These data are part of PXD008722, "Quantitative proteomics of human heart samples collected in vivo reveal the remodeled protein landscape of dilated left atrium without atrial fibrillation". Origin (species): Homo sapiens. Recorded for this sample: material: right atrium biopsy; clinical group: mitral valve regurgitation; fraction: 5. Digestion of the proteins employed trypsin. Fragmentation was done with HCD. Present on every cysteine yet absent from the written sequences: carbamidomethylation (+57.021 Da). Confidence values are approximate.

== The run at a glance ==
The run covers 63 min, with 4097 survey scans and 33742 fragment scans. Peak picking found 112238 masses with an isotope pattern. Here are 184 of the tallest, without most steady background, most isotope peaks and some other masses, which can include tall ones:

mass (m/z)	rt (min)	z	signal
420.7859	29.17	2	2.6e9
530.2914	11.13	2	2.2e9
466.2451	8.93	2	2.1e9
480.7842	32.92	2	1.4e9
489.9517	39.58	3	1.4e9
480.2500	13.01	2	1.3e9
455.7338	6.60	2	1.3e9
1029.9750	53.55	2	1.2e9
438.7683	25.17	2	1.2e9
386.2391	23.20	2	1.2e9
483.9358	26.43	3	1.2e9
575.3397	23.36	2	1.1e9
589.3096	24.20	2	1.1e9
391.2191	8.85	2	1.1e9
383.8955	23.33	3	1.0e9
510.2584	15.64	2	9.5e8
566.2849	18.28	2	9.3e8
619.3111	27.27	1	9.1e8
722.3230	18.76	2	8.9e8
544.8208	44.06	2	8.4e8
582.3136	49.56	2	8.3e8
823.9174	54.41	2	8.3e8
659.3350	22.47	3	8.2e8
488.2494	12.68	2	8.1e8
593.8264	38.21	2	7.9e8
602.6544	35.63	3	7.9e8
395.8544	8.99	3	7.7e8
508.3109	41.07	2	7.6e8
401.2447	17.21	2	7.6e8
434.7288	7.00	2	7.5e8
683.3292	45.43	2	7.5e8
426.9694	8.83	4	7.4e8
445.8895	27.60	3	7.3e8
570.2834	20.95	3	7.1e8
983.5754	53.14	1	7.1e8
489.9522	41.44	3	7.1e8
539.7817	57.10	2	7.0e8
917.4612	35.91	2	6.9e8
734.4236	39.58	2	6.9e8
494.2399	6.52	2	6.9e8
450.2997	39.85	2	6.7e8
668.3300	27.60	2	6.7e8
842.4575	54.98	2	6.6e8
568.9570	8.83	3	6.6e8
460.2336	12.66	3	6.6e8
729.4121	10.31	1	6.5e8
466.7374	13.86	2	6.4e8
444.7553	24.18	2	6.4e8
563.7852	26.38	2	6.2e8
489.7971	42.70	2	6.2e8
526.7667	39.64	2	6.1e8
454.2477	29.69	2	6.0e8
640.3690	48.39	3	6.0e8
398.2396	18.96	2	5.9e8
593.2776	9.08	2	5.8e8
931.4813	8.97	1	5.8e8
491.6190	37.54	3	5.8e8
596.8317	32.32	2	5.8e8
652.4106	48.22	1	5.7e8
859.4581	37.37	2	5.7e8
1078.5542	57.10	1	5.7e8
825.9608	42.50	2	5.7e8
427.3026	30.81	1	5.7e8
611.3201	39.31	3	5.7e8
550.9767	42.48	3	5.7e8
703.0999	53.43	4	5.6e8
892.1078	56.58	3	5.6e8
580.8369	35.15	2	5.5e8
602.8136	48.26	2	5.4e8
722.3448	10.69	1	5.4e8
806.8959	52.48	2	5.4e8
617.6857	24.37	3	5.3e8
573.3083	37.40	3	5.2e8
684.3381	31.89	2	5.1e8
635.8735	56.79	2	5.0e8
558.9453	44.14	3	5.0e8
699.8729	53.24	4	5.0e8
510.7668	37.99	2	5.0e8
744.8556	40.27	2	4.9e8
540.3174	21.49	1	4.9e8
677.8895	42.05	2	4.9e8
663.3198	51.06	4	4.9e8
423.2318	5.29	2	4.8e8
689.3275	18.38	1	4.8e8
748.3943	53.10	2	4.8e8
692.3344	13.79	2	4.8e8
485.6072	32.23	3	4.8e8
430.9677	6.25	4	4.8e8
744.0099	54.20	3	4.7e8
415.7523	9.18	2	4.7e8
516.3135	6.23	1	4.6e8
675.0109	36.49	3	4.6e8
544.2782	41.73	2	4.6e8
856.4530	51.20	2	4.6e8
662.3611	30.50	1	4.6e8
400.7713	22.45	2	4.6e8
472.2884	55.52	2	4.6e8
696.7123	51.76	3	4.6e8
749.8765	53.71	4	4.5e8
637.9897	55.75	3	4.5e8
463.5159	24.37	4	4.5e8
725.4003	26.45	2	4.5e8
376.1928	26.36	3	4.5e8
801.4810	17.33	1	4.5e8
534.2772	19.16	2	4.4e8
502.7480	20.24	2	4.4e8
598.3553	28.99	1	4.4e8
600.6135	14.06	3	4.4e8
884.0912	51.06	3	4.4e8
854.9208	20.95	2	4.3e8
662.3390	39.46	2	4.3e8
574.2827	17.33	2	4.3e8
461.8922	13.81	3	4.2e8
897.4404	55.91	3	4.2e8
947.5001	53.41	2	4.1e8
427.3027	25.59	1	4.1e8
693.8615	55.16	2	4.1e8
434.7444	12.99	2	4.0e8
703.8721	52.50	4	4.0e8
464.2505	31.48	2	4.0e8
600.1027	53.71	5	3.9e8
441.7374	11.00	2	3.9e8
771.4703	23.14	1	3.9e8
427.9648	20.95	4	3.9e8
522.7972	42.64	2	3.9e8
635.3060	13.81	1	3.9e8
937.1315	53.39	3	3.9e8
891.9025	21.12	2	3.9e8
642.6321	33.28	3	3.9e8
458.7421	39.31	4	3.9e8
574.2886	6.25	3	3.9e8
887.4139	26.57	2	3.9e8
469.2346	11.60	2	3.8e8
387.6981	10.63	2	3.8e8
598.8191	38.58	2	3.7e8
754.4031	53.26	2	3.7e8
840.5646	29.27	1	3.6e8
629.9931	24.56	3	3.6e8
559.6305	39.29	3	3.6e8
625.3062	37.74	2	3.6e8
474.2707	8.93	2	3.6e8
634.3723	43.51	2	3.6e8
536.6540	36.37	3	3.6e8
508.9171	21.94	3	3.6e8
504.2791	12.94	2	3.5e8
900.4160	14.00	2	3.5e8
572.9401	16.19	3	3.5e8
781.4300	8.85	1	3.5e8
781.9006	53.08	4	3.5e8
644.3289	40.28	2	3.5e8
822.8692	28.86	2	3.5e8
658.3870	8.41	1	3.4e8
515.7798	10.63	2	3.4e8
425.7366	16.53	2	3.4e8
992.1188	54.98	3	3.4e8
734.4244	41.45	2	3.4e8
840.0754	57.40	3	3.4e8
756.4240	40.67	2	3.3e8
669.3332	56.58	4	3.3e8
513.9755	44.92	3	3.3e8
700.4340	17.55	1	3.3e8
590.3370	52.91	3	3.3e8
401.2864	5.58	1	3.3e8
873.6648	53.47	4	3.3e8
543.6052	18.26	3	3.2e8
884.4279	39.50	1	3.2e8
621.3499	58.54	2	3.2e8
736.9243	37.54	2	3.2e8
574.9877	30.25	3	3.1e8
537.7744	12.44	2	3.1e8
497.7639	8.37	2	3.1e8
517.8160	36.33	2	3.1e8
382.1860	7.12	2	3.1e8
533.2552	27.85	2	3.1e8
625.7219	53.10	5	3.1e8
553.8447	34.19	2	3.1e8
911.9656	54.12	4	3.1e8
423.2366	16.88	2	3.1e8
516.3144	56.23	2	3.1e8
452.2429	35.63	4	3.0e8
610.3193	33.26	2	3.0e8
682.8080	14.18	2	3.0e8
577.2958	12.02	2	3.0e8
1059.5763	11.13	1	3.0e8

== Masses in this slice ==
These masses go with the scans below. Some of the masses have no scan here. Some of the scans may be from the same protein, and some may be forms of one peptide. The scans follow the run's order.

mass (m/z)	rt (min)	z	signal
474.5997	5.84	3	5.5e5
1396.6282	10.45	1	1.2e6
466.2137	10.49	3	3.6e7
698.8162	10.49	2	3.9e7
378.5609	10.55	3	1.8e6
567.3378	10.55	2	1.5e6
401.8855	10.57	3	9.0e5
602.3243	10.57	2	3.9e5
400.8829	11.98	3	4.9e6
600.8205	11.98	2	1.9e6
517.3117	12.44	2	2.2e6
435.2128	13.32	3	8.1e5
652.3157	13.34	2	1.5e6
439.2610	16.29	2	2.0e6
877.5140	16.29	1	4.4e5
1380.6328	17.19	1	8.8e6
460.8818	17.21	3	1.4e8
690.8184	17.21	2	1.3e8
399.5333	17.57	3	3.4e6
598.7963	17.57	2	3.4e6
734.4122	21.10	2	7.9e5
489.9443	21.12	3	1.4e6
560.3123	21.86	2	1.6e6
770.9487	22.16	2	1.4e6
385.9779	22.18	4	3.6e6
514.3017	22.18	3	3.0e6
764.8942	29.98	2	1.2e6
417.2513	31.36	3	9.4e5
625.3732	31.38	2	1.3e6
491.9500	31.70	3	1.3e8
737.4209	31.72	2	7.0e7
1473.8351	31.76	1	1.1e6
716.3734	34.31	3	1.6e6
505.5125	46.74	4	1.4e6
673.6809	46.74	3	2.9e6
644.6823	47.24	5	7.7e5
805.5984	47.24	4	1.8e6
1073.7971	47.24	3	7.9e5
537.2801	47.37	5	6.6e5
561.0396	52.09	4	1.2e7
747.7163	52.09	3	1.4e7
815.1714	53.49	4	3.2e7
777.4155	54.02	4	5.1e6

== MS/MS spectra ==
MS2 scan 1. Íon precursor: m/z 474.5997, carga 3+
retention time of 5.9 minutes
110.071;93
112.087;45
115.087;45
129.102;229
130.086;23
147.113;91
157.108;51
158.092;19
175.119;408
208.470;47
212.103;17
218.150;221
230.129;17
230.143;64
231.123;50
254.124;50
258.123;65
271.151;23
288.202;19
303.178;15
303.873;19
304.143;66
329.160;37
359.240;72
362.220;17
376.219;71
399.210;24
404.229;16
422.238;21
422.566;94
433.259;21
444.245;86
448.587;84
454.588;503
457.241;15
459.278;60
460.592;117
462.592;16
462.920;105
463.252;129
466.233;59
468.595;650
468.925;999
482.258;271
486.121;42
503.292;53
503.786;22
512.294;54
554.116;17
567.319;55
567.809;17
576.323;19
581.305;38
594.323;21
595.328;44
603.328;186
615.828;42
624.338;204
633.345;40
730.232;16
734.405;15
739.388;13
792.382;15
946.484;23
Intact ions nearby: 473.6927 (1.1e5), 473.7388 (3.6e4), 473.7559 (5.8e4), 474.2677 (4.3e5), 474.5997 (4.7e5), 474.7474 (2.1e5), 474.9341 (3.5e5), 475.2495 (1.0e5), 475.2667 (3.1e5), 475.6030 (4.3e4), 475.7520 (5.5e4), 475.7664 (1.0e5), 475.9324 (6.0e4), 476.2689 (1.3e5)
Annotated peaks:
y1 +R	175.119
y3 +QR	459.278
y3++	230.143
y8++	512.294
y9++ +Q	576.323
b2 +NR	271.151
b3 +Q	399.210
b5 +PV	595.328
b6++ +R	376.219
b8++ +PD	482.258
b10++ +QR	624.338
y1-H2O	157.108
y1-NH3	158.092
y8-H2O++	503.292
y9-H2O++	567.319
y9-NH3++	567.809
b2-NH3	254.124
b6-NH3	734.405
b8-NH3	946.484
b10-NH3++	615.828
prec-H2O+++	468.595
prec-NH3+++	468.925
Imm-R-NH3	112.087
Best match: NRQPVRPDQRR
Reliability: 99%
From: Striated muscle preferentially expressed protein kinase (SPEG, Q15772)

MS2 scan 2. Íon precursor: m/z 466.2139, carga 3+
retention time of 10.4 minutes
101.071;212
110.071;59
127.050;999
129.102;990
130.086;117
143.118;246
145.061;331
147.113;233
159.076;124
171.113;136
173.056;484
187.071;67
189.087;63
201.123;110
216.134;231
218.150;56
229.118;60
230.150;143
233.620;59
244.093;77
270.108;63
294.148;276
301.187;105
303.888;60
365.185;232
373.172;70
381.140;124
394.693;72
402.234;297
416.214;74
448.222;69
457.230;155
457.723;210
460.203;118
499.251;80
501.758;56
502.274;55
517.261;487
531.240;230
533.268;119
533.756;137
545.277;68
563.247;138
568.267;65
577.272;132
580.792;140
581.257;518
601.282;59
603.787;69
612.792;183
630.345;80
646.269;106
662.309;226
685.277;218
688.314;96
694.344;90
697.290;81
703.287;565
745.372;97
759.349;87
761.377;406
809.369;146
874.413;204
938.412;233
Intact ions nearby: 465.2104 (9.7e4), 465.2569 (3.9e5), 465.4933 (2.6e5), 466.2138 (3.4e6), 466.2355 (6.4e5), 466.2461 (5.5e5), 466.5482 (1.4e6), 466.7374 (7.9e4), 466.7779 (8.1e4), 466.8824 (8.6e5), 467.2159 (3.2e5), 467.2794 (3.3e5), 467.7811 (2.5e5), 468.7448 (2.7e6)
Annotated peaks:
y1 +K	147.113
y2 +M[Oxidation]	294.148
y3 +A	365.185
y4++ +T	233.620
y5 +D	581.257
y6 +I	694.344
y7 +D	809.369
y8 +E	938.412
y9++ +K	533.756
y10++ +S	577.272
y11++ +A	612.792
b2 +GD	173.056
b3 +A	244.093
b7	703.287
y1-H2O	129.102
y1-NH3	130.086
y2-CH4SO	230.150
y3-CH4SO	301.187
y4-CH4SO	402.234
y4-H2O	448.222
y5-CH4SO	517.261
y5-H2O	563.247
y6-CH4SO	630.345
y7-CH4SO	745.372
y8-CH4SO	874.413
y9-CH4SO++	501.758
y10-CH4SO++	545.277
y10-H2O++	568.267
y11-CH4SO++	580.792
y11-H2O++	603.787
b7-H2O	685.277
a2	145.061
internal-KED	373.172
internal-ASKE	416.214
internal-SKED	460.203
Best match: GDASKEDIDTAM[Oxidation]K
Reliability: 99%
From: Hydroxyacyl-coenzyme A dehydrogenase, mitochondrial (HADH, Q16836)

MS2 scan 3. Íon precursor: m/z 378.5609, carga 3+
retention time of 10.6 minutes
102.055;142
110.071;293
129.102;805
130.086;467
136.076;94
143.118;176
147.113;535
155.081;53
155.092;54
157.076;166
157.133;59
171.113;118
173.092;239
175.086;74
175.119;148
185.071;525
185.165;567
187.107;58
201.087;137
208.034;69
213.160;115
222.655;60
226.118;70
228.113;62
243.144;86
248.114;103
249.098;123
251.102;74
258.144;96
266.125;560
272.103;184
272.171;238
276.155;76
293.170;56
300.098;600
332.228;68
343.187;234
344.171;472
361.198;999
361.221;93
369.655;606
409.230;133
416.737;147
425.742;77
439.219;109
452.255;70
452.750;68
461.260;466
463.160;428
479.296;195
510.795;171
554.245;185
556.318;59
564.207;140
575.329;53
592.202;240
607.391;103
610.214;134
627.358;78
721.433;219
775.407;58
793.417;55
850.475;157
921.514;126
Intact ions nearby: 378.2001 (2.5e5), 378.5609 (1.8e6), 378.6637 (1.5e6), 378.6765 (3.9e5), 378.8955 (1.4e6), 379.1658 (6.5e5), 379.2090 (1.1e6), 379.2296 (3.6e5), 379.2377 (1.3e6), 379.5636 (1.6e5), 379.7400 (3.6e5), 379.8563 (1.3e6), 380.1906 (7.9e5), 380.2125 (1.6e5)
Annotated peaks:
y1 +K	147.113
y3 +GK	332.228
y4 +F	479.296
y5 +K	607.391
y6 +N	721.433
y6++	361.221
y7 +E	850.475
y7++	425.742
y8 +A	921.514
y8++	461.260
y9++ +V	510.795
b2 +LV	213.160
y1-H2O	129.102
y1-NH3	130.086
y7-H2O++	416.737
y8-H2O++	452.255
y8-NH3++	452.750
a2	185.165
Imm-E	102.055
Best match: LVAENKFGKK
Reliability: 99%
From: Hydroxyacyl-coenzyme A dehydrogenase, mitochondrial (HADH, Q16836)

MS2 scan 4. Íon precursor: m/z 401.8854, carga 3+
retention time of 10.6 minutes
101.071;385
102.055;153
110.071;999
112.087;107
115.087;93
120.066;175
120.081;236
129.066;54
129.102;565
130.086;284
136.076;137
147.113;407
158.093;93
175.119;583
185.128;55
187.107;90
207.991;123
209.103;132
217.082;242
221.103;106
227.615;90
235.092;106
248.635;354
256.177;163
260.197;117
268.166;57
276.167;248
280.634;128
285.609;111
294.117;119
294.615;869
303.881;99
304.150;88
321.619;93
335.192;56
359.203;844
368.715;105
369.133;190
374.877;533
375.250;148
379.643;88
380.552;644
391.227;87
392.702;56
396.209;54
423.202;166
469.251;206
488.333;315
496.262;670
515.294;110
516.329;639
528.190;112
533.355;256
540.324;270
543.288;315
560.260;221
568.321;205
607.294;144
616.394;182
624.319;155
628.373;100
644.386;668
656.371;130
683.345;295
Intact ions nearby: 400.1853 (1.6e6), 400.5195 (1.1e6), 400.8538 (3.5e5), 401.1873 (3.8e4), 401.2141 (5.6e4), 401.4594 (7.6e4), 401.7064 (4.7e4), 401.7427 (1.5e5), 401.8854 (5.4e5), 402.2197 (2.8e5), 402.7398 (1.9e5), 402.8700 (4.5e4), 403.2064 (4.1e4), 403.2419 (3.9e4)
Annotated peaks:
y1 +R	175.119
y2 +T	276.167
y3 +M[Oxidation]	423.202
y4 +H	560.260
y4++	280.634
b2 +RV	256.177
b4 +FL	516.329
b5 +Q	644.386
b6++ +H	391.227
y1-NH3	158.093
y3-CH4SO	359.203
y4-CH4SO	496.262
y4-CH4SO++	248.635
y5-CH4SO	624.319
b2-NH3++	120.081
a3	375.250
a4	488.333
a5	616.394
prec-CH4SO+++	380.552
prec-NH3+++	396.209
Imm-Q	101.071
Imm-H	110.071
Imm-R-NH3	112.087
Best match: RVFLQHM[Oxidation]TR
Reliability: 99%
From: Endoplasmic reticulum metallopeptidase 1 (ERMP1, Q7Z2K6)

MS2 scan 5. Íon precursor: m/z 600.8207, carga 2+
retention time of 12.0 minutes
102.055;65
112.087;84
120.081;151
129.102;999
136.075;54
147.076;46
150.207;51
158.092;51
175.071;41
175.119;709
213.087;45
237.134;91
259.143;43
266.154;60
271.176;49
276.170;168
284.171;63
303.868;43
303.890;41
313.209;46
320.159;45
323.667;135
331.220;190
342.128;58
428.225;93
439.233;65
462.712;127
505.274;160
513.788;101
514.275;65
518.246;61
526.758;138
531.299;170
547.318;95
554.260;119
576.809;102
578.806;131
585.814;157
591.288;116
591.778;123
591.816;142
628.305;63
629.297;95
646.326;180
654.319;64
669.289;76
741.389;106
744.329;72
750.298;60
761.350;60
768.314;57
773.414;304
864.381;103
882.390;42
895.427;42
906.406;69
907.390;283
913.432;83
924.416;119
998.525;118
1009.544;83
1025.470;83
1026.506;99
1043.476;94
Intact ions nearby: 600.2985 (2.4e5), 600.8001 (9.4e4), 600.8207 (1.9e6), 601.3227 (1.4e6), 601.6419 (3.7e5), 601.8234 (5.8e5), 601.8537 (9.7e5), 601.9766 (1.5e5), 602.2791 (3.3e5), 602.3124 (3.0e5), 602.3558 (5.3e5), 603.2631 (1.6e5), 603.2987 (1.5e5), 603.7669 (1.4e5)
Annotated peaks:
y1 +R	175.119
y5	547.318
y7 +PE	773.414
y9++ +PR	513.788
b2 +SS	175.071
b4 +PR	428.225
b6 +PE	654.319
b9 +GTT	913.432
y1-NH3	158.092
y2-NH3	271.176
y9-NH3	1009.544
y9-NH3++	505.274
b9-H2O	895.427
a2	147.076
prec-H2O++	591.816
Imm-E	102.055
Imm-R-NH3	112.087
Best match: SSPRPEGTTLR
Reliability: 99%
From: Striated muscle preferentially expressed protein kinase (SPEG, Q15772)
Probably mixed in: FKYDDAERR, charge 2, m/z 600.29; its peaks: b2 276.170, y2 331.220, b3 439.233, y4 531.299, b4 554.260, y5 646.326, b5 669.289, y6 761.350, y7 924.416, b8 1025.470

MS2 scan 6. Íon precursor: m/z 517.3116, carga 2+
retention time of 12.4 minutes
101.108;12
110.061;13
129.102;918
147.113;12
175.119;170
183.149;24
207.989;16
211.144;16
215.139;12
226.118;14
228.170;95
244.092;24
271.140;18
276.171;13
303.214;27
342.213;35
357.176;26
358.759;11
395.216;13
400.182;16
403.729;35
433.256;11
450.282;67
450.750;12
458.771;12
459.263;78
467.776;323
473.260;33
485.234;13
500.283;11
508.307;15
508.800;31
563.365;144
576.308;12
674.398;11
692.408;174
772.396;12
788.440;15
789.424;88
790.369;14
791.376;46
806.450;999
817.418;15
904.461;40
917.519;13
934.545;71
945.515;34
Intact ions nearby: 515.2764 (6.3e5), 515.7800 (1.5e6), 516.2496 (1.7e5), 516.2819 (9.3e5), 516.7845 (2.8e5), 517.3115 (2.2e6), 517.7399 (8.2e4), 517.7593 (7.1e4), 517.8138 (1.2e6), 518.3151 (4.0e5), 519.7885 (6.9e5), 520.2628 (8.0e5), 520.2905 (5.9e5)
Annotated peaks:
y1 +R	175.119
y2 +K	303.214
y3 +F	450.282
y4 +L	563.365
y5 +E	692.408
y6 +N	806.450
y6++	403.729
y7 +K	934.545
y7++	467.776
b2 +VK	228.170
b3 +N	342.213
y3-NH3	433.256
y5-H2O	674.398
y6-H2O	788.440
y6-NH3	789.424
y6-NH3++	395.216
y7-NH3	917.519
y7-H2O++	458.771
y7-NH3++	459.263
b2-NH3	211.144
prec-H2O++	508.307
prec-NH3++	508.800
internal-NE	244.092
internal-FK	276.171
internal-NEL	357.176
Imm-K	101.108
Best match: VKNELFKR
Reliability: 99%
From: Hydroxyacyl-coenzyme A dehydrogenase, mitochondrial (HADH, Q16836)

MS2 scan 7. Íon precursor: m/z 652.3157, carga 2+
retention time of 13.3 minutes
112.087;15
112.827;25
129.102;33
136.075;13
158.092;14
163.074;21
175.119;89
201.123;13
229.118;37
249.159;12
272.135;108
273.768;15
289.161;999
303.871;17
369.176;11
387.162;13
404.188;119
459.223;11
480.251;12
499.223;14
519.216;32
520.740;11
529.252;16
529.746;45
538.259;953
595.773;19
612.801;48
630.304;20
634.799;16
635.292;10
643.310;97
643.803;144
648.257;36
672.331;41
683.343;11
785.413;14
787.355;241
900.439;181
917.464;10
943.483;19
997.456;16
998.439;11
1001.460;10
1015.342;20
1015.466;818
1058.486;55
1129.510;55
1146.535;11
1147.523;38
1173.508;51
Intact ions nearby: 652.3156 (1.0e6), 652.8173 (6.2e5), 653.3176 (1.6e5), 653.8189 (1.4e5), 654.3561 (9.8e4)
Annotated peaks:
y1 +R	175.119
y2 +N	289.161
y3 +D	404.188
y4 +D	519.216
y5 +E	648.257
y7++ +LR	459.223
y9++ +GT	538.259
y10++ +N[Deamidated]	595.773
b2 +LN[Deamidated]	229.118
b7	785.413
b8 +D	900.439
b9 +D	1015.466
b10 +N	1129.510
y1-NH3	158.092
y2-NH3	272.135
y3-NH3	387.162
y8-NH3	1001.460
y9-NH3	1058.486
y9-H2O++	529.252
y9-NH3++	529.746
y10-NH3	1173.508
b4-H2O	369.176
b9-H2O	997.456
b9-NH3	998.439
a2	201.123
prec-H2O++	643.310
prec-NH3++	643.803
Imm-R-NH3	112.087
Best match: LN[Deamidated]GTLREDDNR
Reliability: 99%
From: Splicing factor 1 (SF1, Q15637)

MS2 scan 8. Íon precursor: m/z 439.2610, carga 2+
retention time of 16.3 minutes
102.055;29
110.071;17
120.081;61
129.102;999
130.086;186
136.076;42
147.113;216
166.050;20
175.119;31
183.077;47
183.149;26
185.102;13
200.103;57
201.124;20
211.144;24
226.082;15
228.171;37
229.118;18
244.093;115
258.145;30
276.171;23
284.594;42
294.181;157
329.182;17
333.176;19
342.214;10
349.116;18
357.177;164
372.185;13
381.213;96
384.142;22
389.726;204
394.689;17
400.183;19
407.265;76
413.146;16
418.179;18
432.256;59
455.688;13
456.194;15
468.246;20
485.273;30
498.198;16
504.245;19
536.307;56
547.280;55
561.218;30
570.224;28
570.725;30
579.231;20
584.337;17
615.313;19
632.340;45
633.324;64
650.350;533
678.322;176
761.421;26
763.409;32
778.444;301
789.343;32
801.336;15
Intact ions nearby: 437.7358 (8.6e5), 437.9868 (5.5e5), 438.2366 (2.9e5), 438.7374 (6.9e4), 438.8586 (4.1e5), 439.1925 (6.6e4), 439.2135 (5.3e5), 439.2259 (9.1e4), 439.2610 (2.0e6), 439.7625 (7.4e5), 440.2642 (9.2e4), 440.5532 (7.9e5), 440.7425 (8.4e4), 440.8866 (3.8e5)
Compared with scan 6, this peptide measures about 156.10 Da lighter. Shared peaks include scan 6's b2 and b3. Moved by the same mass: that scan's y2 to 147.113 (y1 here), y3 to 294.181 (y2 here), y4 to 407.265 (y3 here), y5 to 536.307 (y4 here), y6 to 650.350 (y5 here).
Annotated peaks:
y1 +K	147.113
y2 +F	294.181
y3 +L	407.265
y4 +E	536.307
y5 +N	650.350
y6 +K	778.444
y6++	389.726
b2 +VK	228.171
b3 +N	342.214
b5 +EL	584.337
y1-H2O	129.102
y1-NH3	130.086
y2-H2O	276.171
y5-H2O	632.340
y5-NH3	633.324
y6-NH3	761.421
y6-NH3++	381.213
b2-NH3	211.144
internal-NE-H2O	226.082
internal-NE	244.093
internal-NEL	357.177
internal-KNE	372.185
internal-KNEL	485.273
internal-NELF	504.245
Imm-E	102.055
Imm-F	120.081
Best match: VKNELFK
Reliability: 99%
From: Hydroxyacyl-coenzyme A dehydrogenase, mitochondrial (HADH, Q16836)

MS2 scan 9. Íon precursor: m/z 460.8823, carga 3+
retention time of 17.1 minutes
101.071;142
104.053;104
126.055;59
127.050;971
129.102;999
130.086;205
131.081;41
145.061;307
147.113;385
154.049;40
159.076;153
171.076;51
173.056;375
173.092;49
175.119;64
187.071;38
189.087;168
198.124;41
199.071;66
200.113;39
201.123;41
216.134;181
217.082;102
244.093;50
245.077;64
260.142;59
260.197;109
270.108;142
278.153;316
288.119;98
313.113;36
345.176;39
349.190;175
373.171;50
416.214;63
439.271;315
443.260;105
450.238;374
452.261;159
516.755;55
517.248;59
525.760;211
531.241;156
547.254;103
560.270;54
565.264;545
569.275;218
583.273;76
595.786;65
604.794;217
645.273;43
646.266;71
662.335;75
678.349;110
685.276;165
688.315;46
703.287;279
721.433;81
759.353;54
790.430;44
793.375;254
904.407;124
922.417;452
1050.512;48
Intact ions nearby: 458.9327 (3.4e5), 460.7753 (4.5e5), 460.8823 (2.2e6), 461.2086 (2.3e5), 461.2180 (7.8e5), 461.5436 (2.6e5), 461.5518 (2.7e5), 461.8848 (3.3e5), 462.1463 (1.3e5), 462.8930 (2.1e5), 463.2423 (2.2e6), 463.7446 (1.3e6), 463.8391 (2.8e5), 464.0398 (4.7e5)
Compared with scan 2, the neutral mass is about 15.99 Da lighter. Shared peaks include scan 2's b2, b3, b7 and y1. Moved by the same mass: scan 2's y2 to 278.153, y3 to 349.190, y5 to 565.264, y6 to 678.349, y7 to 793.375.
Annotated peaks:
y1 +K	147.113
y2 +M	278.153
y3 +A	349.190
y4 +T	450.238
y5 +D	565.264
y6 +I	678.349
y7 +D	793.375
y8 +E	922.417
y9 +K	1050.512
y9++	525.760
y10++ +S	569.275
y11++ +A	604.794
b2 +GD	173.056
b3 +A	244.093
b7	703.287
y1-H2O	129.102
y1-NH3	130.086
y2-H2O	260.142
y5-H2O	547.254
y8-H2O	904.407
y9-H2O++	516.755
y9-NH3++	517.248
y10-H2O++	560.270
y11-H2O++	595.786
b4-H2O	313.113
b7-H2O	685.276
a2	145.061
internal-AS-CO	131.081
internal-AS	159.076
internal-TA	173.092
internal-DA	187.071
internal-DT-CO	189.087
internal-SK-H2O	198.124
internal-DT-H2O	199.071
internal-SK	216.134
internal-DT	217.082
internal-ED	245.077
internal-DTA-H2O	270.108
internal-DTA	288.119
internal-SKE	345.176
internal-KED	373.171
internal-ASKE	416.214
Imm-M	104.053
Best match: GDASKEDIDTAMK
Reliability: 99%
From: Hydroxyacyl-coenzyme A dehydrogenase, mitochondrial (HADH, Q16836)

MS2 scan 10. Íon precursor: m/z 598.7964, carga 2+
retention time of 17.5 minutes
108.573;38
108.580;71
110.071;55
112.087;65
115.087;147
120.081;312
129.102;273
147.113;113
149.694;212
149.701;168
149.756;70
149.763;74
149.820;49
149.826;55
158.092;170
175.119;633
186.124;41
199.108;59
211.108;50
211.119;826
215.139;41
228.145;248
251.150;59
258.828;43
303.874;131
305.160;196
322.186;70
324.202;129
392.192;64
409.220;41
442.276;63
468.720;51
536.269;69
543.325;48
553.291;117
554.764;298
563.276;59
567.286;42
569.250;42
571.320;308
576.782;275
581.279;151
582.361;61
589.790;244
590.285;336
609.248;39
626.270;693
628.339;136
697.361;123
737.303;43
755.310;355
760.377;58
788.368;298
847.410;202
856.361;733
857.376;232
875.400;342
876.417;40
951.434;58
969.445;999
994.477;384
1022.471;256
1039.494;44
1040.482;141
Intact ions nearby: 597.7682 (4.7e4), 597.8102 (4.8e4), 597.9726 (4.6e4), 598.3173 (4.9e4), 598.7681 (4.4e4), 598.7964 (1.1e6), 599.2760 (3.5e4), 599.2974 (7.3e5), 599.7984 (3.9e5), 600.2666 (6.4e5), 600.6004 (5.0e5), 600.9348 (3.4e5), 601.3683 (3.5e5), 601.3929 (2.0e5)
Annotated peaks:
y1 +R	175.119
y2 +F	322.186
y3 +S	409.220
y4 +C	569.250
y5 +G	626.270
y6 +E	755.310
y7 +T	856.361
y8 +L	969.445
y9++ +R	563.276
b2 +AR	228.145
b4 +LT	442.276
b5 +E	571.320
b6 +G	628.339
b7 +C	788.368
b8 +S	875.400
b9 +F	1022.471
y1-NH3	158.092
y2-NH3	305.160
y3-NH3	392.192
y5-NH3	609.248
y6-H2O	737.303
y8-H2O	951.434
y9-NH3++	554.764
b2-NH3	211.119
b3-NH3	324.202
a5	543.325
a7	760.377
a8	847.410
a9	994.477
prec-H2O++	589.790
prec-NH3++	590.285
internal-LT	215.139
Imm-R-NH3	112.087
Imm-F	120.081
Best match: ARLTEGCSFR
Reliability: 99%
From: Small ribosomal subunit protein eS27 (RPS27, P42677) (or a close relative)

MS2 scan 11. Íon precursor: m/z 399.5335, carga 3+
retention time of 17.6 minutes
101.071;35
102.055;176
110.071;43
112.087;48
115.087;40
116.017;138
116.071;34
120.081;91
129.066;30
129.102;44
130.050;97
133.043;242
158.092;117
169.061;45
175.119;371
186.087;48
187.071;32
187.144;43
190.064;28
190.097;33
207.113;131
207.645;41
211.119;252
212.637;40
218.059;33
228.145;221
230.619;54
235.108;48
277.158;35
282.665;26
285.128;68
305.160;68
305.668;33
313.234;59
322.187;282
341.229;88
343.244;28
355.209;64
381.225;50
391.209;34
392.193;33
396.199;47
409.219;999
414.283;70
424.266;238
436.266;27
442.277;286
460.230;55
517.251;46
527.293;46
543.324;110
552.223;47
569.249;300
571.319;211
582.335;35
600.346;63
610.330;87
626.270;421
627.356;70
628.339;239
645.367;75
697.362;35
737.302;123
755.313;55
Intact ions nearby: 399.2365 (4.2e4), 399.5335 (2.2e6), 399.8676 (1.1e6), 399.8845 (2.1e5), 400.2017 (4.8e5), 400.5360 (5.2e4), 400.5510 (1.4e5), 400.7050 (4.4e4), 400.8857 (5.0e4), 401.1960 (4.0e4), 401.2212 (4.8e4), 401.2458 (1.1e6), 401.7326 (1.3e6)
Same neutral mass as scan 10, in a different charge state and at about the same time. Recurring here: scan 10's b5, b6, y1, y2, y3, y4, y5 and y6.
Annotated peaks:
y1 +R	175.119
y2 +F	322.187
y3 +S	409.219
y4 +C	569.249
y4++	285.128
y5 +G	626.270
y6 +E	755.313
b2 +AR	228.145
b3 +L	341.229
b4 +T	442.277
b5 +E	571.319
b6 +G	628.339
y1-NH3	158.092
y2-NH3	305.160
y3-H2O	391.209
y3-NH3	392.193
y4-NH3	552.223
y6-H2O	737.302
b2-NH3	211.119
b4-H2O	424.266
b4-H2O++	212.637
b5-H2O++	277.158
b6-H2O	610.330
b6-H2O++	305.668
a3	313.234
a4	414.283
a5	543.324
a6	600.346
internal-EG-H2O	169.061
internal-EG	187.071
internal-GC-CO	190.064
internal-SF-CO	207.113
internal-GC	218.059
internal-SF	235.108
Imm-E	102.055
Imm-R-NH3	112.087
Imm-F	120.081
Imm-C(cam)	133.043
Best match: ARLTEGCSFR
Reliability: 99%
From: Small ribosomal subunit protein eS27 (RPS27, P42677) (or a close relative)

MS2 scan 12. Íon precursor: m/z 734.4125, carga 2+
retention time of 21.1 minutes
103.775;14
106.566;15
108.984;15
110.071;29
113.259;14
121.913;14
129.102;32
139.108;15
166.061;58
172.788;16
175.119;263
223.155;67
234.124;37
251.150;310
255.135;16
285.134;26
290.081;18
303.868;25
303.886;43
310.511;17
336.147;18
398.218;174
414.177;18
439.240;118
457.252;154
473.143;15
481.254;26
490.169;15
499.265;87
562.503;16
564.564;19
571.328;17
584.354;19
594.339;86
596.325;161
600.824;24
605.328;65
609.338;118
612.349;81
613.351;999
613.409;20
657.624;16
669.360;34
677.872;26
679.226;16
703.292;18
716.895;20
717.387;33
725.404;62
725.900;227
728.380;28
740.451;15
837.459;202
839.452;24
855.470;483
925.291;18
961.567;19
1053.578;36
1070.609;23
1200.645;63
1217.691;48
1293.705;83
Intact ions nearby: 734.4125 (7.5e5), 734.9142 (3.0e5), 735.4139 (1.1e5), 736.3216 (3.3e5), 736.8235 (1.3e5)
Annotated peaks:
y1 +R	175.119
y5	613.351
y6 +D	728.380
y9 +TIK	1070.609
y10++ +F	609.338
y11++ +H	677.872
b2 +LH	251.150
b3 +F	398.218
b4 +T	499.265
b5 +I	612.349
b6 +K	740.451
b7 +D	855.470
b11	1293.705
y5-NH3	596.325
y7-NH3	839.452
y9-NH3	1053.578
y10-NH3	1200.645
y10-NH3++	600.824
y11-NH3++	669.360
b4-H2O	481.254
b5-H2O	594.339
b7-H2O	837.459
a2	223.155
a5	584.354
prec-H2O++	725.404
prec-NH3++	725.900
internal-HF	285.134
internal-PANR	439.240
Imm-H	110.071
Best match: LHFTIKDPANRR
Reliability: 99%
From: Lysosomal alpha-glucosidase (GAA, P10253)

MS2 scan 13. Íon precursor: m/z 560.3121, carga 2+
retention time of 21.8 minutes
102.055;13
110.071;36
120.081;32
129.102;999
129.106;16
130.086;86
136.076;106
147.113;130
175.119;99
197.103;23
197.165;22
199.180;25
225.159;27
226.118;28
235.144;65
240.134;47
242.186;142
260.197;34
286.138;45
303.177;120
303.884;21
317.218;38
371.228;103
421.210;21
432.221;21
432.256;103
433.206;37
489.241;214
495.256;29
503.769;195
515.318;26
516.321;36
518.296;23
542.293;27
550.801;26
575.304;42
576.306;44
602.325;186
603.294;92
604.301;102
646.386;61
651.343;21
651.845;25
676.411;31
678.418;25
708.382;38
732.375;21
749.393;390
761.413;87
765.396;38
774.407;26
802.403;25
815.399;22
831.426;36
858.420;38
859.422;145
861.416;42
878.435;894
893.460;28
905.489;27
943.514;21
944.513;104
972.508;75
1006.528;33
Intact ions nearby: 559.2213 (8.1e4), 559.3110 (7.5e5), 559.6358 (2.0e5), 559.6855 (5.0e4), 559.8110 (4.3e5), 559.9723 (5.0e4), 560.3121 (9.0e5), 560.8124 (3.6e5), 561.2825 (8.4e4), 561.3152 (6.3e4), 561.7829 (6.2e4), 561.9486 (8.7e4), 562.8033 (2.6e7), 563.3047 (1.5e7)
Annotated peaks:
y1 +R	175.119
y2 +Q	303.177
y3 +E	432.221
y4 +G	489.241
y5 +L	602.325
y6 +F	749.393
y7 +E	878.435
y8 +K	1006.528
y8++	503.769
b2 +LK	242.186
b3 +E	371.228
b4 +F	518.296
y7-NH3	861.416
y8-NH3++	495.256
b2-NH3	225.159
Imm-E	102.055
Imm-F	120.081
Best match: LKEFLGEQR
Reliability: 99%
From: Striated muscle preferentially expressed protein kinase (SPEG, Q15772)

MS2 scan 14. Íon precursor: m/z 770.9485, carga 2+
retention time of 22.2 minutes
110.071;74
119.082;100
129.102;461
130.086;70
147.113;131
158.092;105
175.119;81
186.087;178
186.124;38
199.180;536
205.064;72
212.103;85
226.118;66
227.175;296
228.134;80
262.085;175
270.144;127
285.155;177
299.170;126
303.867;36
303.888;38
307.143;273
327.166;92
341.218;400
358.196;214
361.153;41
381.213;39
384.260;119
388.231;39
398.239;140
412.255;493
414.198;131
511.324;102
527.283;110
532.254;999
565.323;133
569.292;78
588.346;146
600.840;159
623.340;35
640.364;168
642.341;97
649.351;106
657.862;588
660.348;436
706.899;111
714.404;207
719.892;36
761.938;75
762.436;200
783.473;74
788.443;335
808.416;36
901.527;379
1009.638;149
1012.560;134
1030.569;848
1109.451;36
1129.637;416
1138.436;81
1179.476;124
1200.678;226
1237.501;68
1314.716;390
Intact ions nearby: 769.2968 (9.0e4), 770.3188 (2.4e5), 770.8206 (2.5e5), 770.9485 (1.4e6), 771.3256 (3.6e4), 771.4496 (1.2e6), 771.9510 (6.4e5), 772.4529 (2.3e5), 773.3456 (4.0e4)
Annotated peaks:
y1 +K	147.113
y2 +C	307.143
y4 +PQ	532.254
y5 +K	660.348
y6 +K	788.443
y7 +L	901.527
y8 +E	1030.569
y9 +V	1129.637
y9++	565.323
y10 +A	1200.678
y10++	600.840
y11 +N	1314.716
y11++	657.862
y12++ +I	714.404
b2 +LI	227.175
b3 +N	341.218
b4 +A	412.255
b5 +V	511.324
b6 +E	640.364
b9 +LKK	1009.638
y1-H2O	129.102
y1-NH3	130.086
y8-H2O	1012.560
y11-NH3++	649.351
b6-NH3	623.340
a2	199.180
a4	384.260
prec-H2O++	761.938
prec-NH3++	762.436
internal-NA-CO	158.092
internal-NA	186.087
internal-PQ	226.118
internal-IN	228.134
internal-NAV	285.155
internal-INA	299.170
internal-INAV	398.239
internal-NAVE	414.198
Best match: LINAVELKKPQCK
Reliability: 99%
From: Methionine--tRNA ligase, cytoplasmic (MARS1, P56192)

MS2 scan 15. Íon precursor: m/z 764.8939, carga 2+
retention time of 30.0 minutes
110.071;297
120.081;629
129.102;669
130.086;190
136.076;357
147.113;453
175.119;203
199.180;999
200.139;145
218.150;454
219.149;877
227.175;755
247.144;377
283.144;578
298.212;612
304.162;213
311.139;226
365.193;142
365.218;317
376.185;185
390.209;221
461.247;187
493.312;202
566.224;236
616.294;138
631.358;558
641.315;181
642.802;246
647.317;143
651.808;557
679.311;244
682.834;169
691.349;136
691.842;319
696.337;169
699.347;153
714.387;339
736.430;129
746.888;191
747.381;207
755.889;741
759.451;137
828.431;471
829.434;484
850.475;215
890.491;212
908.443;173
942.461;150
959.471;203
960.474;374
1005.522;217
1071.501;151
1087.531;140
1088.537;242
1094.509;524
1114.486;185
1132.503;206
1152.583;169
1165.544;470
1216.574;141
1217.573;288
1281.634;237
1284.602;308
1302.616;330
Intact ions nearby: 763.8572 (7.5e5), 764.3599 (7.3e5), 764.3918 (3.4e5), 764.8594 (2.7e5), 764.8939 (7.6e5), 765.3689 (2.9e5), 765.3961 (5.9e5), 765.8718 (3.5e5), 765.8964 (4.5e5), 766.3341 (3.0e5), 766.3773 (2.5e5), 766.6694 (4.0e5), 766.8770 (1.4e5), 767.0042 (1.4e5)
Annotated peaks:
y1 +K	147.113
y5	631.358
y6 +K	759.451
y7 +M	890.491
y8 +D	1005.522
y9 +F	1152.583
y10 +E	1281.634
y10++	641.315
b2 +FV	247.144
b3 +E	376.185
y1-H2O	129.102
y1-NH3	130.086
a2	219.149
Imm-F	120.081
Best match: FVEFDMKPVCKK picked at isotope +1
Reliability: 99%
From: LIM and senescent cell antigen-like-containing domain protein 1 (LIMS1, P48059)

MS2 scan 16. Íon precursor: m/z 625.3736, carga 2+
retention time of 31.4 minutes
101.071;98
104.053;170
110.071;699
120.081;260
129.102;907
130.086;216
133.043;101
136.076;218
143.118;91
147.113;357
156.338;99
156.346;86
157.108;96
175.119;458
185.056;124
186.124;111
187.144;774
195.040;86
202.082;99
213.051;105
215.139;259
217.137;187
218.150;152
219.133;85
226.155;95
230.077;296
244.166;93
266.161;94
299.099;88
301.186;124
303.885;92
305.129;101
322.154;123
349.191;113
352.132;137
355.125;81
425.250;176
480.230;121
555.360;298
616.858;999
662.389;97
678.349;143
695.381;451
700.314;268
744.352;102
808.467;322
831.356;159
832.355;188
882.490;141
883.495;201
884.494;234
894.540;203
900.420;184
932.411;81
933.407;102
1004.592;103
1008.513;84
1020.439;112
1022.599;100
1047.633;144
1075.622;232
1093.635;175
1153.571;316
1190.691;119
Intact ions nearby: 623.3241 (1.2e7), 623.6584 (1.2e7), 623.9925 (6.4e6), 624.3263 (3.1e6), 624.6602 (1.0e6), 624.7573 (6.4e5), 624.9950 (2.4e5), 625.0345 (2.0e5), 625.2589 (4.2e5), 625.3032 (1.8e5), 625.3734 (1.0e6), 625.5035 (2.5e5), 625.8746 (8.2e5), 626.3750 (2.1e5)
Annotated peaks:
y1 +R	175.119
y5	555.360
y8 +PLE	894.540
y10 +GA	1022.599
y11 +A	1093.635
b7	695.381
b8 +I	808.467
b10 +PV	1004.592
b11 +A	1075.622
y1-H2O	157.108
y4-NH3	425.250
b7-NH3	678.349
a11	1047.633
prec-NH3++	616.858
Best match: RAGAPLEIPVAR
Reliability: 99%
From: Striated muscle preferentially expressed protein kinase (SPEG, Q15772)
Probably mixed in: DNSTMGYMMAK, charge 2, m/z 624.76; its peaks: y1 147.113, y2 218.150, b2 230.077, y3 349.191, y4 480.230, y6 700.314, y7 831.356

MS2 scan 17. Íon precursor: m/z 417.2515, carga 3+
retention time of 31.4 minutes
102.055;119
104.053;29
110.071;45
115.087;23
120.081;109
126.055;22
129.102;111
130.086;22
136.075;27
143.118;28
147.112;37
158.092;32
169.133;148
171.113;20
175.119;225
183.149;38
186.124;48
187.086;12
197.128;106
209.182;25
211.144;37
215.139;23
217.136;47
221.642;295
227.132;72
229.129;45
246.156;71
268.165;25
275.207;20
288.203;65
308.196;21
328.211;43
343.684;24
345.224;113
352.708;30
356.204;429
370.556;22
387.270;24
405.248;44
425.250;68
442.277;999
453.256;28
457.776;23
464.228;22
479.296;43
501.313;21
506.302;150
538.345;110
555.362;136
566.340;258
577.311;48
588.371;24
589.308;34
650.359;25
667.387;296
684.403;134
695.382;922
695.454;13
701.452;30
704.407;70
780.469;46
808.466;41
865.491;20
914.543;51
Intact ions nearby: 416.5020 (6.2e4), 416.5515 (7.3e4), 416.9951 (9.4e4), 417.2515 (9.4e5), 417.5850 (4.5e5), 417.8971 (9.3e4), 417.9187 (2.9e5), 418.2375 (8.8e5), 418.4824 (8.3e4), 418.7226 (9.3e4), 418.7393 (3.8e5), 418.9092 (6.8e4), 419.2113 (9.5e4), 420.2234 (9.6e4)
The same neutral mass as scan 16, in a different charge state and at about the same time. Shared peaks include scan 16's b7, b8, y1 and y5.
Annotated peaks:
y1 +R	175.119
y2 +A	246.156
y3 +V	345.224
y4 +P	442.277
y4++	221.642
y5 +I	555.362
y6 +E	684.403
b4	356.204
b5 +P	453.256
b5++	227.132
b6 +L	566.340
b7 +E	695.382
b8 +I	808.466
y1-NH3	158.092
y2-NH3	229.129
y4-NH3	425.250
a4	328.211
a6	538.345
a7	667.387
a8	780.469
internal-VA-CO	143.118
internal-PV-CO	169.133
internal-VA	171.113
internal-PL-CO	183.149
internal-PV	197.128
internal-PL	211.144
internal-PVA	268.165
Imm-E	102.055
Best match: RAGAPLEIPVAR
Reliability: 99%
From: Striated muscle preferentially expressed protein kinase (SPEG, Q15772)

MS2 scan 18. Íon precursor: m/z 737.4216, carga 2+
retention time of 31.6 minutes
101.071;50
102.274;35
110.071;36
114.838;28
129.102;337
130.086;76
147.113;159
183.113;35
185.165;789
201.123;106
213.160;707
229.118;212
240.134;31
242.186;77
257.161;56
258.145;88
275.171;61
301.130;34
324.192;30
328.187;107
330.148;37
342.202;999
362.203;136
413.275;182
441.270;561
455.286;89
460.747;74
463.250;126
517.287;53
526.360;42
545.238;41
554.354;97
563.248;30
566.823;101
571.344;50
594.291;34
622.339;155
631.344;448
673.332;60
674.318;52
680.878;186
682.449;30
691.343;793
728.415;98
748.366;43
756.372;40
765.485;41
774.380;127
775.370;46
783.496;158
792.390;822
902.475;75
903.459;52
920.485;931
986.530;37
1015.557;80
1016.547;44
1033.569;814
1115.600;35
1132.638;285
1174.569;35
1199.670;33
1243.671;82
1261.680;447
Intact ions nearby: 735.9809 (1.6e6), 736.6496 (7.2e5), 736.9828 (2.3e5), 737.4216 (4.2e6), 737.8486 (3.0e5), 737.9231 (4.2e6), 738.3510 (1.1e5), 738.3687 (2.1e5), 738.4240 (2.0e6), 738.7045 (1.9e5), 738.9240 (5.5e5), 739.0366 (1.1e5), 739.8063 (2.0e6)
Annotated peaks:
y1 +K	147.113
y2 +Q	275.171
y3 +S	362.203
y4 +T	463.250
y5 +M	594.291
y6 +P	691.343
y7 +T	792.390
y8 +K	920.485
y8++	460.747
y9 +I	1033.569
y9++	517.287
y10 +V	1132.638
y10++	566.823
y11 +E	1261.680
y11++	631.344
y12++ +V	680.878
b2 +LV	213.160
b3 +E	342.202
b4 +V	441.270
b5 +I	554.354
b6 +K	682.449
b7 +T	783.496
b11	1199.670
y1-H2O	129.102
y1-NH3	130.086
y2-H2O	257.161
y2-NH3	258.145
y6-H2O	673.332
y6-NH3	674.318
y7-H2O	774.380
y7-NH3	775.370
y8-H2O	902.475
y8-NH3	903.459
y9-H2O	1015.557
y9-NH3	1016.547
y11-H2O	1243.671
y11-H2O++	622.339
b3-H2O	324.192
b7-H2O	765.485
a2	185.165
a4	413.275
a5	526.360
prec-H2O++	728.415
internal-VE-CO	201.123
internal-VE	229.118
internal-IK	242.186
internal-VEV	328.187
internal-TPM	330.148
internal-PMTSQ	545.238
Imm-Q	101.071
Best match: LVEVIKTPMTSQK
Reliability: 99%
From: Hydroxyacyl-coenzyme A dehydrogenase, mitochondrial (HADH, Q16836)

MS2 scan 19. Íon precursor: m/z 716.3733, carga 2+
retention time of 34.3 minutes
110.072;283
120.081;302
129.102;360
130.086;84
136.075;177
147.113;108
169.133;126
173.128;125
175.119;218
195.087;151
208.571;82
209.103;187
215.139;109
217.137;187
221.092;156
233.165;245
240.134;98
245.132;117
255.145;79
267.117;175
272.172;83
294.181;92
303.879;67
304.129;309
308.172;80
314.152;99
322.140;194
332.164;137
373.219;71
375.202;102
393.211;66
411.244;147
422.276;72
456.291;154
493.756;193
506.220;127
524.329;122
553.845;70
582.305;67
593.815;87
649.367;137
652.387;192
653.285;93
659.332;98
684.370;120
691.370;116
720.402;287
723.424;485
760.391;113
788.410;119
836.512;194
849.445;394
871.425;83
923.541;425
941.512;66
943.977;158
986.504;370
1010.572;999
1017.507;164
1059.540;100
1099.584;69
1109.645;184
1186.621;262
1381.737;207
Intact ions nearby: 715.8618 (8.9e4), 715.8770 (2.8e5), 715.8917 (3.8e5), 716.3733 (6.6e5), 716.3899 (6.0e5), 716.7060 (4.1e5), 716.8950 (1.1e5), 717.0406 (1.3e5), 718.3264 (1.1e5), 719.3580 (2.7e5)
Annotated peaks:
y1 +R	175.119
y2 +P	272.172
y3 +T	373.219
y5 +YI	649.367
y6 +A	720.402
y7 +E	849.445
y8 +H	986.504
y8++	493.756
y9 +L	1099.584
y10 +S	1186.621
y10++	593.815
y11++ +M	659.332
b2 +IM	245.132
b3 +S	332.164
b5 +LH	582.305
y2-NH3	255.145
b3-H2O	314.152
a2	217.137
Imm-H	110.072
Imm-Y	136.075
Best match: IMSLHEAYITPR picked at isotope +1
Reliability: 90%
From: Striated muscle preferentially expressed protein kinase (SPEG, Q15772)

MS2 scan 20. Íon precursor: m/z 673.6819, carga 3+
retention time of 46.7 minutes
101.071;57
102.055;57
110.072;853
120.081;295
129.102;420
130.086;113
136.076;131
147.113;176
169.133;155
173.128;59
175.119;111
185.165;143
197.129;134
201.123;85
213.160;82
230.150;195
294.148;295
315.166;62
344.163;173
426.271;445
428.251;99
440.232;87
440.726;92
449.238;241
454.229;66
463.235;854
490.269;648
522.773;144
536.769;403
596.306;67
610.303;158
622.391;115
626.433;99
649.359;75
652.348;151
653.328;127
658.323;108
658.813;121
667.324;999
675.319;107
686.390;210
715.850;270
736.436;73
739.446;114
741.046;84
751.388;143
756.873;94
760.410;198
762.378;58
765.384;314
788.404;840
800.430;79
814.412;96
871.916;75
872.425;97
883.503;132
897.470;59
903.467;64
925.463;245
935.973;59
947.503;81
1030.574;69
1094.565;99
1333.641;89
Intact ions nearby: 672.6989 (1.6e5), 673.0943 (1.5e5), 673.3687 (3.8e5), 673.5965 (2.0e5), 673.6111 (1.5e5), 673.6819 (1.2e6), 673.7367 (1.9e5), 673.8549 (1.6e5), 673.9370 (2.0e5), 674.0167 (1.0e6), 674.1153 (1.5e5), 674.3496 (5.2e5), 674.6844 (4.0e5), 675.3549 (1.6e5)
Annotated peaks:
y1 +K	147.113
y2 +M[Oxidation]	294.148
y4 +PV	490.269
y6 +PV	686.390
y7 +N	800.430
y8 +F	947.503
y9 +F	1094.565
b6	675.319
b7 +L	788.404
b8 +H	925.463
b8++	463.235
b9++ +F	536.769
b10++ +F	610.303
b11 +N	1333.641
b11++	667.324
b12++ +P	715.850
b13++ +V	765.384
y1-H2O	129.102
y1-NH3	130.086
y2-CH4SO	230.150
y4-CH4SO	426.271
y6-CH4SO	622.391
y7-CH4SO	736.436
y8-CH4SO	883.503
y9-CH4SO	1030.574
b8-H2O++	454.229
b11-H2O++	658.323
b11-NH3++	658.813
b13-NH3++	756.873
a1	101.071
a7	760.410
a8	897.470
prec-CH4SO+++	652.348
internal-PV-CO	169.133
internal-PV	197.129
internal-PVM[Oxidation]	344.163
Imm-H	110.072
Imm-F	120.081
Best match: QDRFAGLHFFNPVPVM[Oxidation]K
Reliability: 99%
From: Hydroxyacyl-coenzyme A dehydrogenase, mitochondrial (HADH, Q16836)

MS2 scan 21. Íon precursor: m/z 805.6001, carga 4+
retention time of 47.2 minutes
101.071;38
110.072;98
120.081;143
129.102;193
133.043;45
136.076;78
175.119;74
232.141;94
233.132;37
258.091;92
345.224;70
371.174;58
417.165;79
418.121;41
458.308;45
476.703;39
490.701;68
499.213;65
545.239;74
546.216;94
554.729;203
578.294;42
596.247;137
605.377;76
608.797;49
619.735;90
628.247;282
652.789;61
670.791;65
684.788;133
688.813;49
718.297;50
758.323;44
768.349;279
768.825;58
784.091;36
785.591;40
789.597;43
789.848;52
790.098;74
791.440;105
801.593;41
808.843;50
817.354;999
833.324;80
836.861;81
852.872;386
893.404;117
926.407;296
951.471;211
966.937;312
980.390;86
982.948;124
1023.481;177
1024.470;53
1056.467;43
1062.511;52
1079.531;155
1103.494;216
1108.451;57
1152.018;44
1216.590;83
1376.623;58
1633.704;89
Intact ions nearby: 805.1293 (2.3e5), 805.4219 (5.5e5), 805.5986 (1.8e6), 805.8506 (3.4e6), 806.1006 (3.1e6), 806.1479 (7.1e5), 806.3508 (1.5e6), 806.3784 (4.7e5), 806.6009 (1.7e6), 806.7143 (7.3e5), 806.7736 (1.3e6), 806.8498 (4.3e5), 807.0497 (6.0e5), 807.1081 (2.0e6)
Annotated peaks:
y1 +R	175.119
y2 +G	232.141
y3 +I	345.224
y4 +I	458.308
y5 +F	605.377
y7 +GE	791.440
y8 +C	951.471
y9 +Q	1079.531
y10 +H	1216.590
y10++	608.797
y11 +C	1376.623
y11++	688.813
y12++ +C	768.825
y13 +P	1633.704
y13++	817.354
y13+++	545.239
y14++ +A	852.872
y15++ +F	926.407
y16++ +L	982.948
y17++ +M[Oxidation]	1056.467
b5	718.297
b6 +D	833.324
b6++	417.165
b7 +F	980.390
b7++	490.701
b8 +Q	1108.451
b8++	554.729
b9++ +M[Oxidation]	628.247
b10++ +L	684.788
b11++ +F	758.323
y9-NH3	1062.511
y13-NH3++	808.843
y17-CH4SO++	1024.470
b8-NH3++	546.216
b9-NH3++	619.735
prec-CH4SO++++	789.597
internal-PC	258.091
internal-PCC	418.121
Imm-Q	101.071
Imm-H	110.072
Imm-F	120.081
Imm-C(cam)	133.043
Imm-Y	136.076
prec-CH4SO++++ isotope	789.848
prec-CH4SO++++ 2nd isotope	790.098
Best match: KYCEHDFQM[Oxidation]LFAPCCHQCGEFIIGR
Reliability: 99%
From: LIM and senescent cell antigen-like-containing domain protein 1 (LIMS1, P48059) (or a close relative)

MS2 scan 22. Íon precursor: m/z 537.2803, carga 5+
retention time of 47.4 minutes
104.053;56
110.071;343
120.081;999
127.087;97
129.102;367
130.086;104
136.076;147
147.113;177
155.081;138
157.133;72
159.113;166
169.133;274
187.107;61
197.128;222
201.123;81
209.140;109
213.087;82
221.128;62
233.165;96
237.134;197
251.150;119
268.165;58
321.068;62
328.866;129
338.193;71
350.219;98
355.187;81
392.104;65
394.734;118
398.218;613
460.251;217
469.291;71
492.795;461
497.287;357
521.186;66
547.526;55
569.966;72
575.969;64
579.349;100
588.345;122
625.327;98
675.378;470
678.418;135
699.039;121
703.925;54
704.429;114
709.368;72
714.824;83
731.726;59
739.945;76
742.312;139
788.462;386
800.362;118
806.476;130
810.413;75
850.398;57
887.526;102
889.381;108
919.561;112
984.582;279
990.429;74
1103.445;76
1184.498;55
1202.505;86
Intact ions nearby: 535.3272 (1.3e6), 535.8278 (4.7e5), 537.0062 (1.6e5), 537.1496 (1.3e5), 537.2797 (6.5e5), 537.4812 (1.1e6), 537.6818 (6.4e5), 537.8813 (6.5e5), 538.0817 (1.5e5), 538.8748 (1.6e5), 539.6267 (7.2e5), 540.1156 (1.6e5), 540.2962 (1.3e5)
Annotated peaks:
y1 +K	147.113
y4 +GQQ	460.251
y5 +K	588.345
y6 +S	675.378
y6++	338.193
y7 +I	788.462
y7++	394.734
y8 +V	887.526
y9 +P	984.582
y9++	492.795
y9+++	328.866
y16+++	575.969
b3 +FLH	398.218
b4 +V	497.287
b6 +PD	709.368
b6++	355.187
b7 +T	810.413
b14++	800.362
y1-H2O	129.102
y1-NH3	130.086
a2	233.165
a4	469.291
internal-VP-CO	169.133
internal-VP	197.128
internal-IS	201.123
internal-HV-CO	209.140
internal-PD	213.087
internal-HV	237.134
internal-LH	251.150
internal-LHV	350.219
Imm-H	110.071
Imm-F	120.081
Best match: FLHVPDTFEGHFDGVPVISKGQQK
Reliability: 99%
From: Inter-alpha-trypsin inhibitor heavy chain H2 (ITIH2, P19823)

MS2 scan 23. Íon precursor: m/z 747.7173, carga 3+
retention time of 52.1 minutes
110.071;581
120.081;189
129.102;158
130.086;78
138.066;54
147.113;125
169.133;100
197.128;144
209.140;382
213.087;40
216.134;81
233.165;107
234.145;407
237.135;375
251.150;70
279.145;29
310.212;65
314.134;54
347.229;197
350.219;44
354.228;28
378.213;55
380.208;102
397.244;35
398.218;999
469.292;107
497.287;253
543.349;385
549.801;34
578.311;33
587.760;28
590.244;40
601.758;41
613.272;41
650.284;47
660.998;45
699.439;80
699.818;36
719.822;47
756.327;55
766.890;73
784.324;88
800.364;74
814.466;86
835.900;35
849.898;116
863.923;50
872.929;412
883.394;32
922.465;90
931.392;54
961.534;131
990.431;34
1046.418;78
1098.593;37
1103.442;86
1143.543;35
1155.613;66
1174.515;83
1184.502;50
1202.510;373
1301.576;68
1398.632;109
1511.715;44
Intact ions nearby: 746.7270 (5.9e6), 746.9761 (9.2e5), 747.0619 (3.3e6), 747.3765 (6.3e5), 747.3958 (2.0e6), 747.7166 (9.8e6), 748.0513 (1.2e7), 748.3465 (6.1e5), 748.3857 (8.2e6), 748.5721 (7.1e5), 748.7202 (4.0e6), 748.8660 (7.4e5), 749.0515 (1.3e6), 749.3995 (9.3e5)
Relative to scan 22, this peptide measures about 441.24 Da lighter. Recurring here: that scan's b3, b4, b14++ and y1. Shifted by that mass: scan 22's y6 to 234.145 (y2 here), y7 to 347.229 (y3 here), y9 to 543.349 (y5 here).
Annotated peaks:
y1 +K	147.113
y2 +S	234.145
y3 +I	347.229
y5 +PV	543.349
y7 +GV	699.439
y8 +D	814.466
y9 +F	961.534
y10 +H	1098.593
y10++	549.801
y11 +G	1155.613
y11++	578.311
y14++ +TFE	766.890
y16++ +PD	872.929
y17++ +V	922.465
y18+++ +H	660.998
b3 +FLH	398.218
b4 +V	497.287
b10	1143.543
b14++	800.364
b15++ +V	849.898
y1-H2O	129.102
y1-NH3	130.086
y2-H2O	216.134
y16-H2O++	863.923
b3-H2O	380.208
a2	233.165
a4	469.292
internal-VP-CO	169.133
internal-VP	197.128
internal-HV-CO	209.140
internal-PD	213.087
internal-HV	237.135
internal-LH	251.150
internal-PVI	310.212
internal-PDT	314.134
internal-LHV	350.219
internal-PVIS	397.244
internal-PDTFE	590.244
Imm-H	110.071
Imm-F	120.081
Best match: FLHVPDTFEGHFDGVPVISK
Reliability: 99%
From: Inter-alpha-trypsin inhibitor heavy chain H2 (ITIH2, P19823)

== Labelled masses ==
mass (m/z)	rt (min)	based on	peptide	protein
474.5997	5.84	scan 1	NRQPVRPDQRR	SPEG
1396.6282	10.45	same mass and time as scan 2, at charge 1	GDASKEDIDTAM[Oxidation]K	HADH
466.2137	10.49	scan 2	GDASKEDIDTAM[Oxidation]K	HADH
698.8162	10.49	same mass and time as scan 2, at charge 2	GDASKEDIDTAM[Oxidation]K	HADH
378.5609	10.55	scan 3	LVAENKFGKK	HADH
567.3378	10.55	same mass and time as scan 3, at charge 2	LVAENKFGKK	HADH
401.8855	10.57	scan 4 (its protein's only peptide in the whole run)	RVFLQHM[Oxidation]TR	ERMP1 (rests on one peptide)
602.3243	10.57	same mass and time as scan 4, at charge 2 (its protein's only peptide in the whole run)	RVFLQHM[Oxidation]TR	ERMP1 (rests on one peptide)
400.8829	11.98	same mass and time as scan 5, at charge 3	SSPRPEGTTLR	SPEG
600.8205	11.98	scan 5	SSPRPEGTTLR	SPEG
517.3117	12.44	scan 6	VKNELFKR	HADH
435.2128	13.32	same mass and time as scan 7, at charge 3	LN[Deamidated]GTLREDDNR	SF1
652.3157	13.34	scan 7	LN[Deamidated]GTLREDDNR	SF1
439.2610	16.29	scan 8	VKNELFK	HADH
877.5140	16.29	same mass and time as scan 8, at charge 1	VKNELFK	HADH
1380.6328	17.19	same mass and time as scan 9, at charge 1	GDASKEDIDTAMK	HADH
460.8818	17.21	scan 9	GDASKEDIDTAMK	HADH
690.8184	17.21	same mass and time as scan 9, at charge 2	GDASKEDIDTAMK	HADH
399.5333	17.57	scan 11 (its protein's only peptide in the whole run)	ARLTEGCSFR	RPS27 (or a close relative) (rests on one peptide)
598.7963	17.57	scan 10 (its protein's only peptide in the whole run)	ARLTEGCSFR	RPS27 (or a close relative) (rests on one peptide)
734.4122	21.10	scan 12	LHFTIKDPANRR	GAA
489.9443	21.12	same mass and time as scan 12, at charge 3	LHFTIKDPANRR	GAA
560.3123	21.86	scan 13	LKEFLGEQR	SPEG
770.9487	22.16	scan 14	LINAVELKKPQCK	MARS1
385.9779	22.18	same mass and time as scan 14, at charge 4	LINAVELKKPQCK	MARS1
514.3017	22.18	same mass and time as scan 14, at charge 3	LINAVELKKPQCK	MARS1
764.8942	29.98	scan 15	FVEFDMKPVCKK picked at isotope +1	LIMS1
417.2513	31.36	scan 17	RAGAPLEIPVAR	SPEG
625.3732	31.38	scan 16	RAGAPLEIPVAR	SPEG
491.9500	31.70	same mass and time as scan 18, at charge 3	LVEVIKTPMTSQK	HADH
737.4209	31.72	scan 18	LVEVIKTPMTSQK	HADH
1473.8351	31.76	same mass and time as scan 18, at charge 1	LVEVIKTPMTSQK	HADH
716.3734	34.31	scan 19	IMSLHEAYITPR picked at isotope +1	SPEG
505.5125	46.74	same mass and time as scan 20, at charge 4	QDRFAGLHFFNPVPVM[Oxidation]K	HADH
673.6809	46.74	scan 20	QDRFAGLHFFNPVPVM[Oxidation]K	HADH
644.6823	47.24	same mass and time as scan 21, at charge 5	KYCEHDFQM[Oxidation]LFAPCCHQCGEFIIGR	LIMS1 (or a close relative)
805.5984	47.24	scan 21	KYCEHDFQM[Oxidation]LFAPCCHQCGEFIIGR	LIMS1 (or a close relative)
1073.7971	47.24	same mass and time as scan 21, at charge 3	KYCEHDFQM[Oxidation]LFAPCCHQCGEFIIGR	LIMS1 (or a close relative)
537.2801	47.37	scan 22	FLHVPDTFEGHFDGVPVISKGQQK	ITIH2
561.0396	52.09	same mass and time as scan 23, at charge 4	FLHVPDTFEGHFDGVPVISK	ITIH2
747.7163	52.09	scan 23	FLHVPDTFEGHFDGVPVISK	ITIH2
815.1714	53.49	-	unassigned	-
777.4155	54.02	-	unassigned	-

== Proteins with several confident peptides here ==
- Scans 1, 5, 13, 16, 17 and 19: 5 peptides of Striated muscle preferentially expressed protein kinase (SPEG, Q15772). These scans cover residues 905-915, 2144-2155, 2948-2958, 3022-3033 and 3238-3246 of its 3267 residues.
- Scans 2, 3, 6, 8, 9, 18 and 20: 6 peptides of Hydroxyacyl-coenzyme A dehydrogenase, mitochondrial (HADH, Q16836). These scans cover residues 126-133, 163-192, 237-249 and 296-305 of its 314 residues.
- Scans 15 and 21: 2 peptides of LIM and senescent cell antigen-like-containing domain protein 1 (LIMS1, P48059). These scans cover residues 57-81 and 291-302 of its 325 residues. 1 of the peptides could also come from a close relative.
- Scans 22 and 23: 2 peptides of Inter-alpha-trypsin inhibitor heavy chain H2 (ITIH2, P19823). These scans cover residues 223-246 of its 946 residues.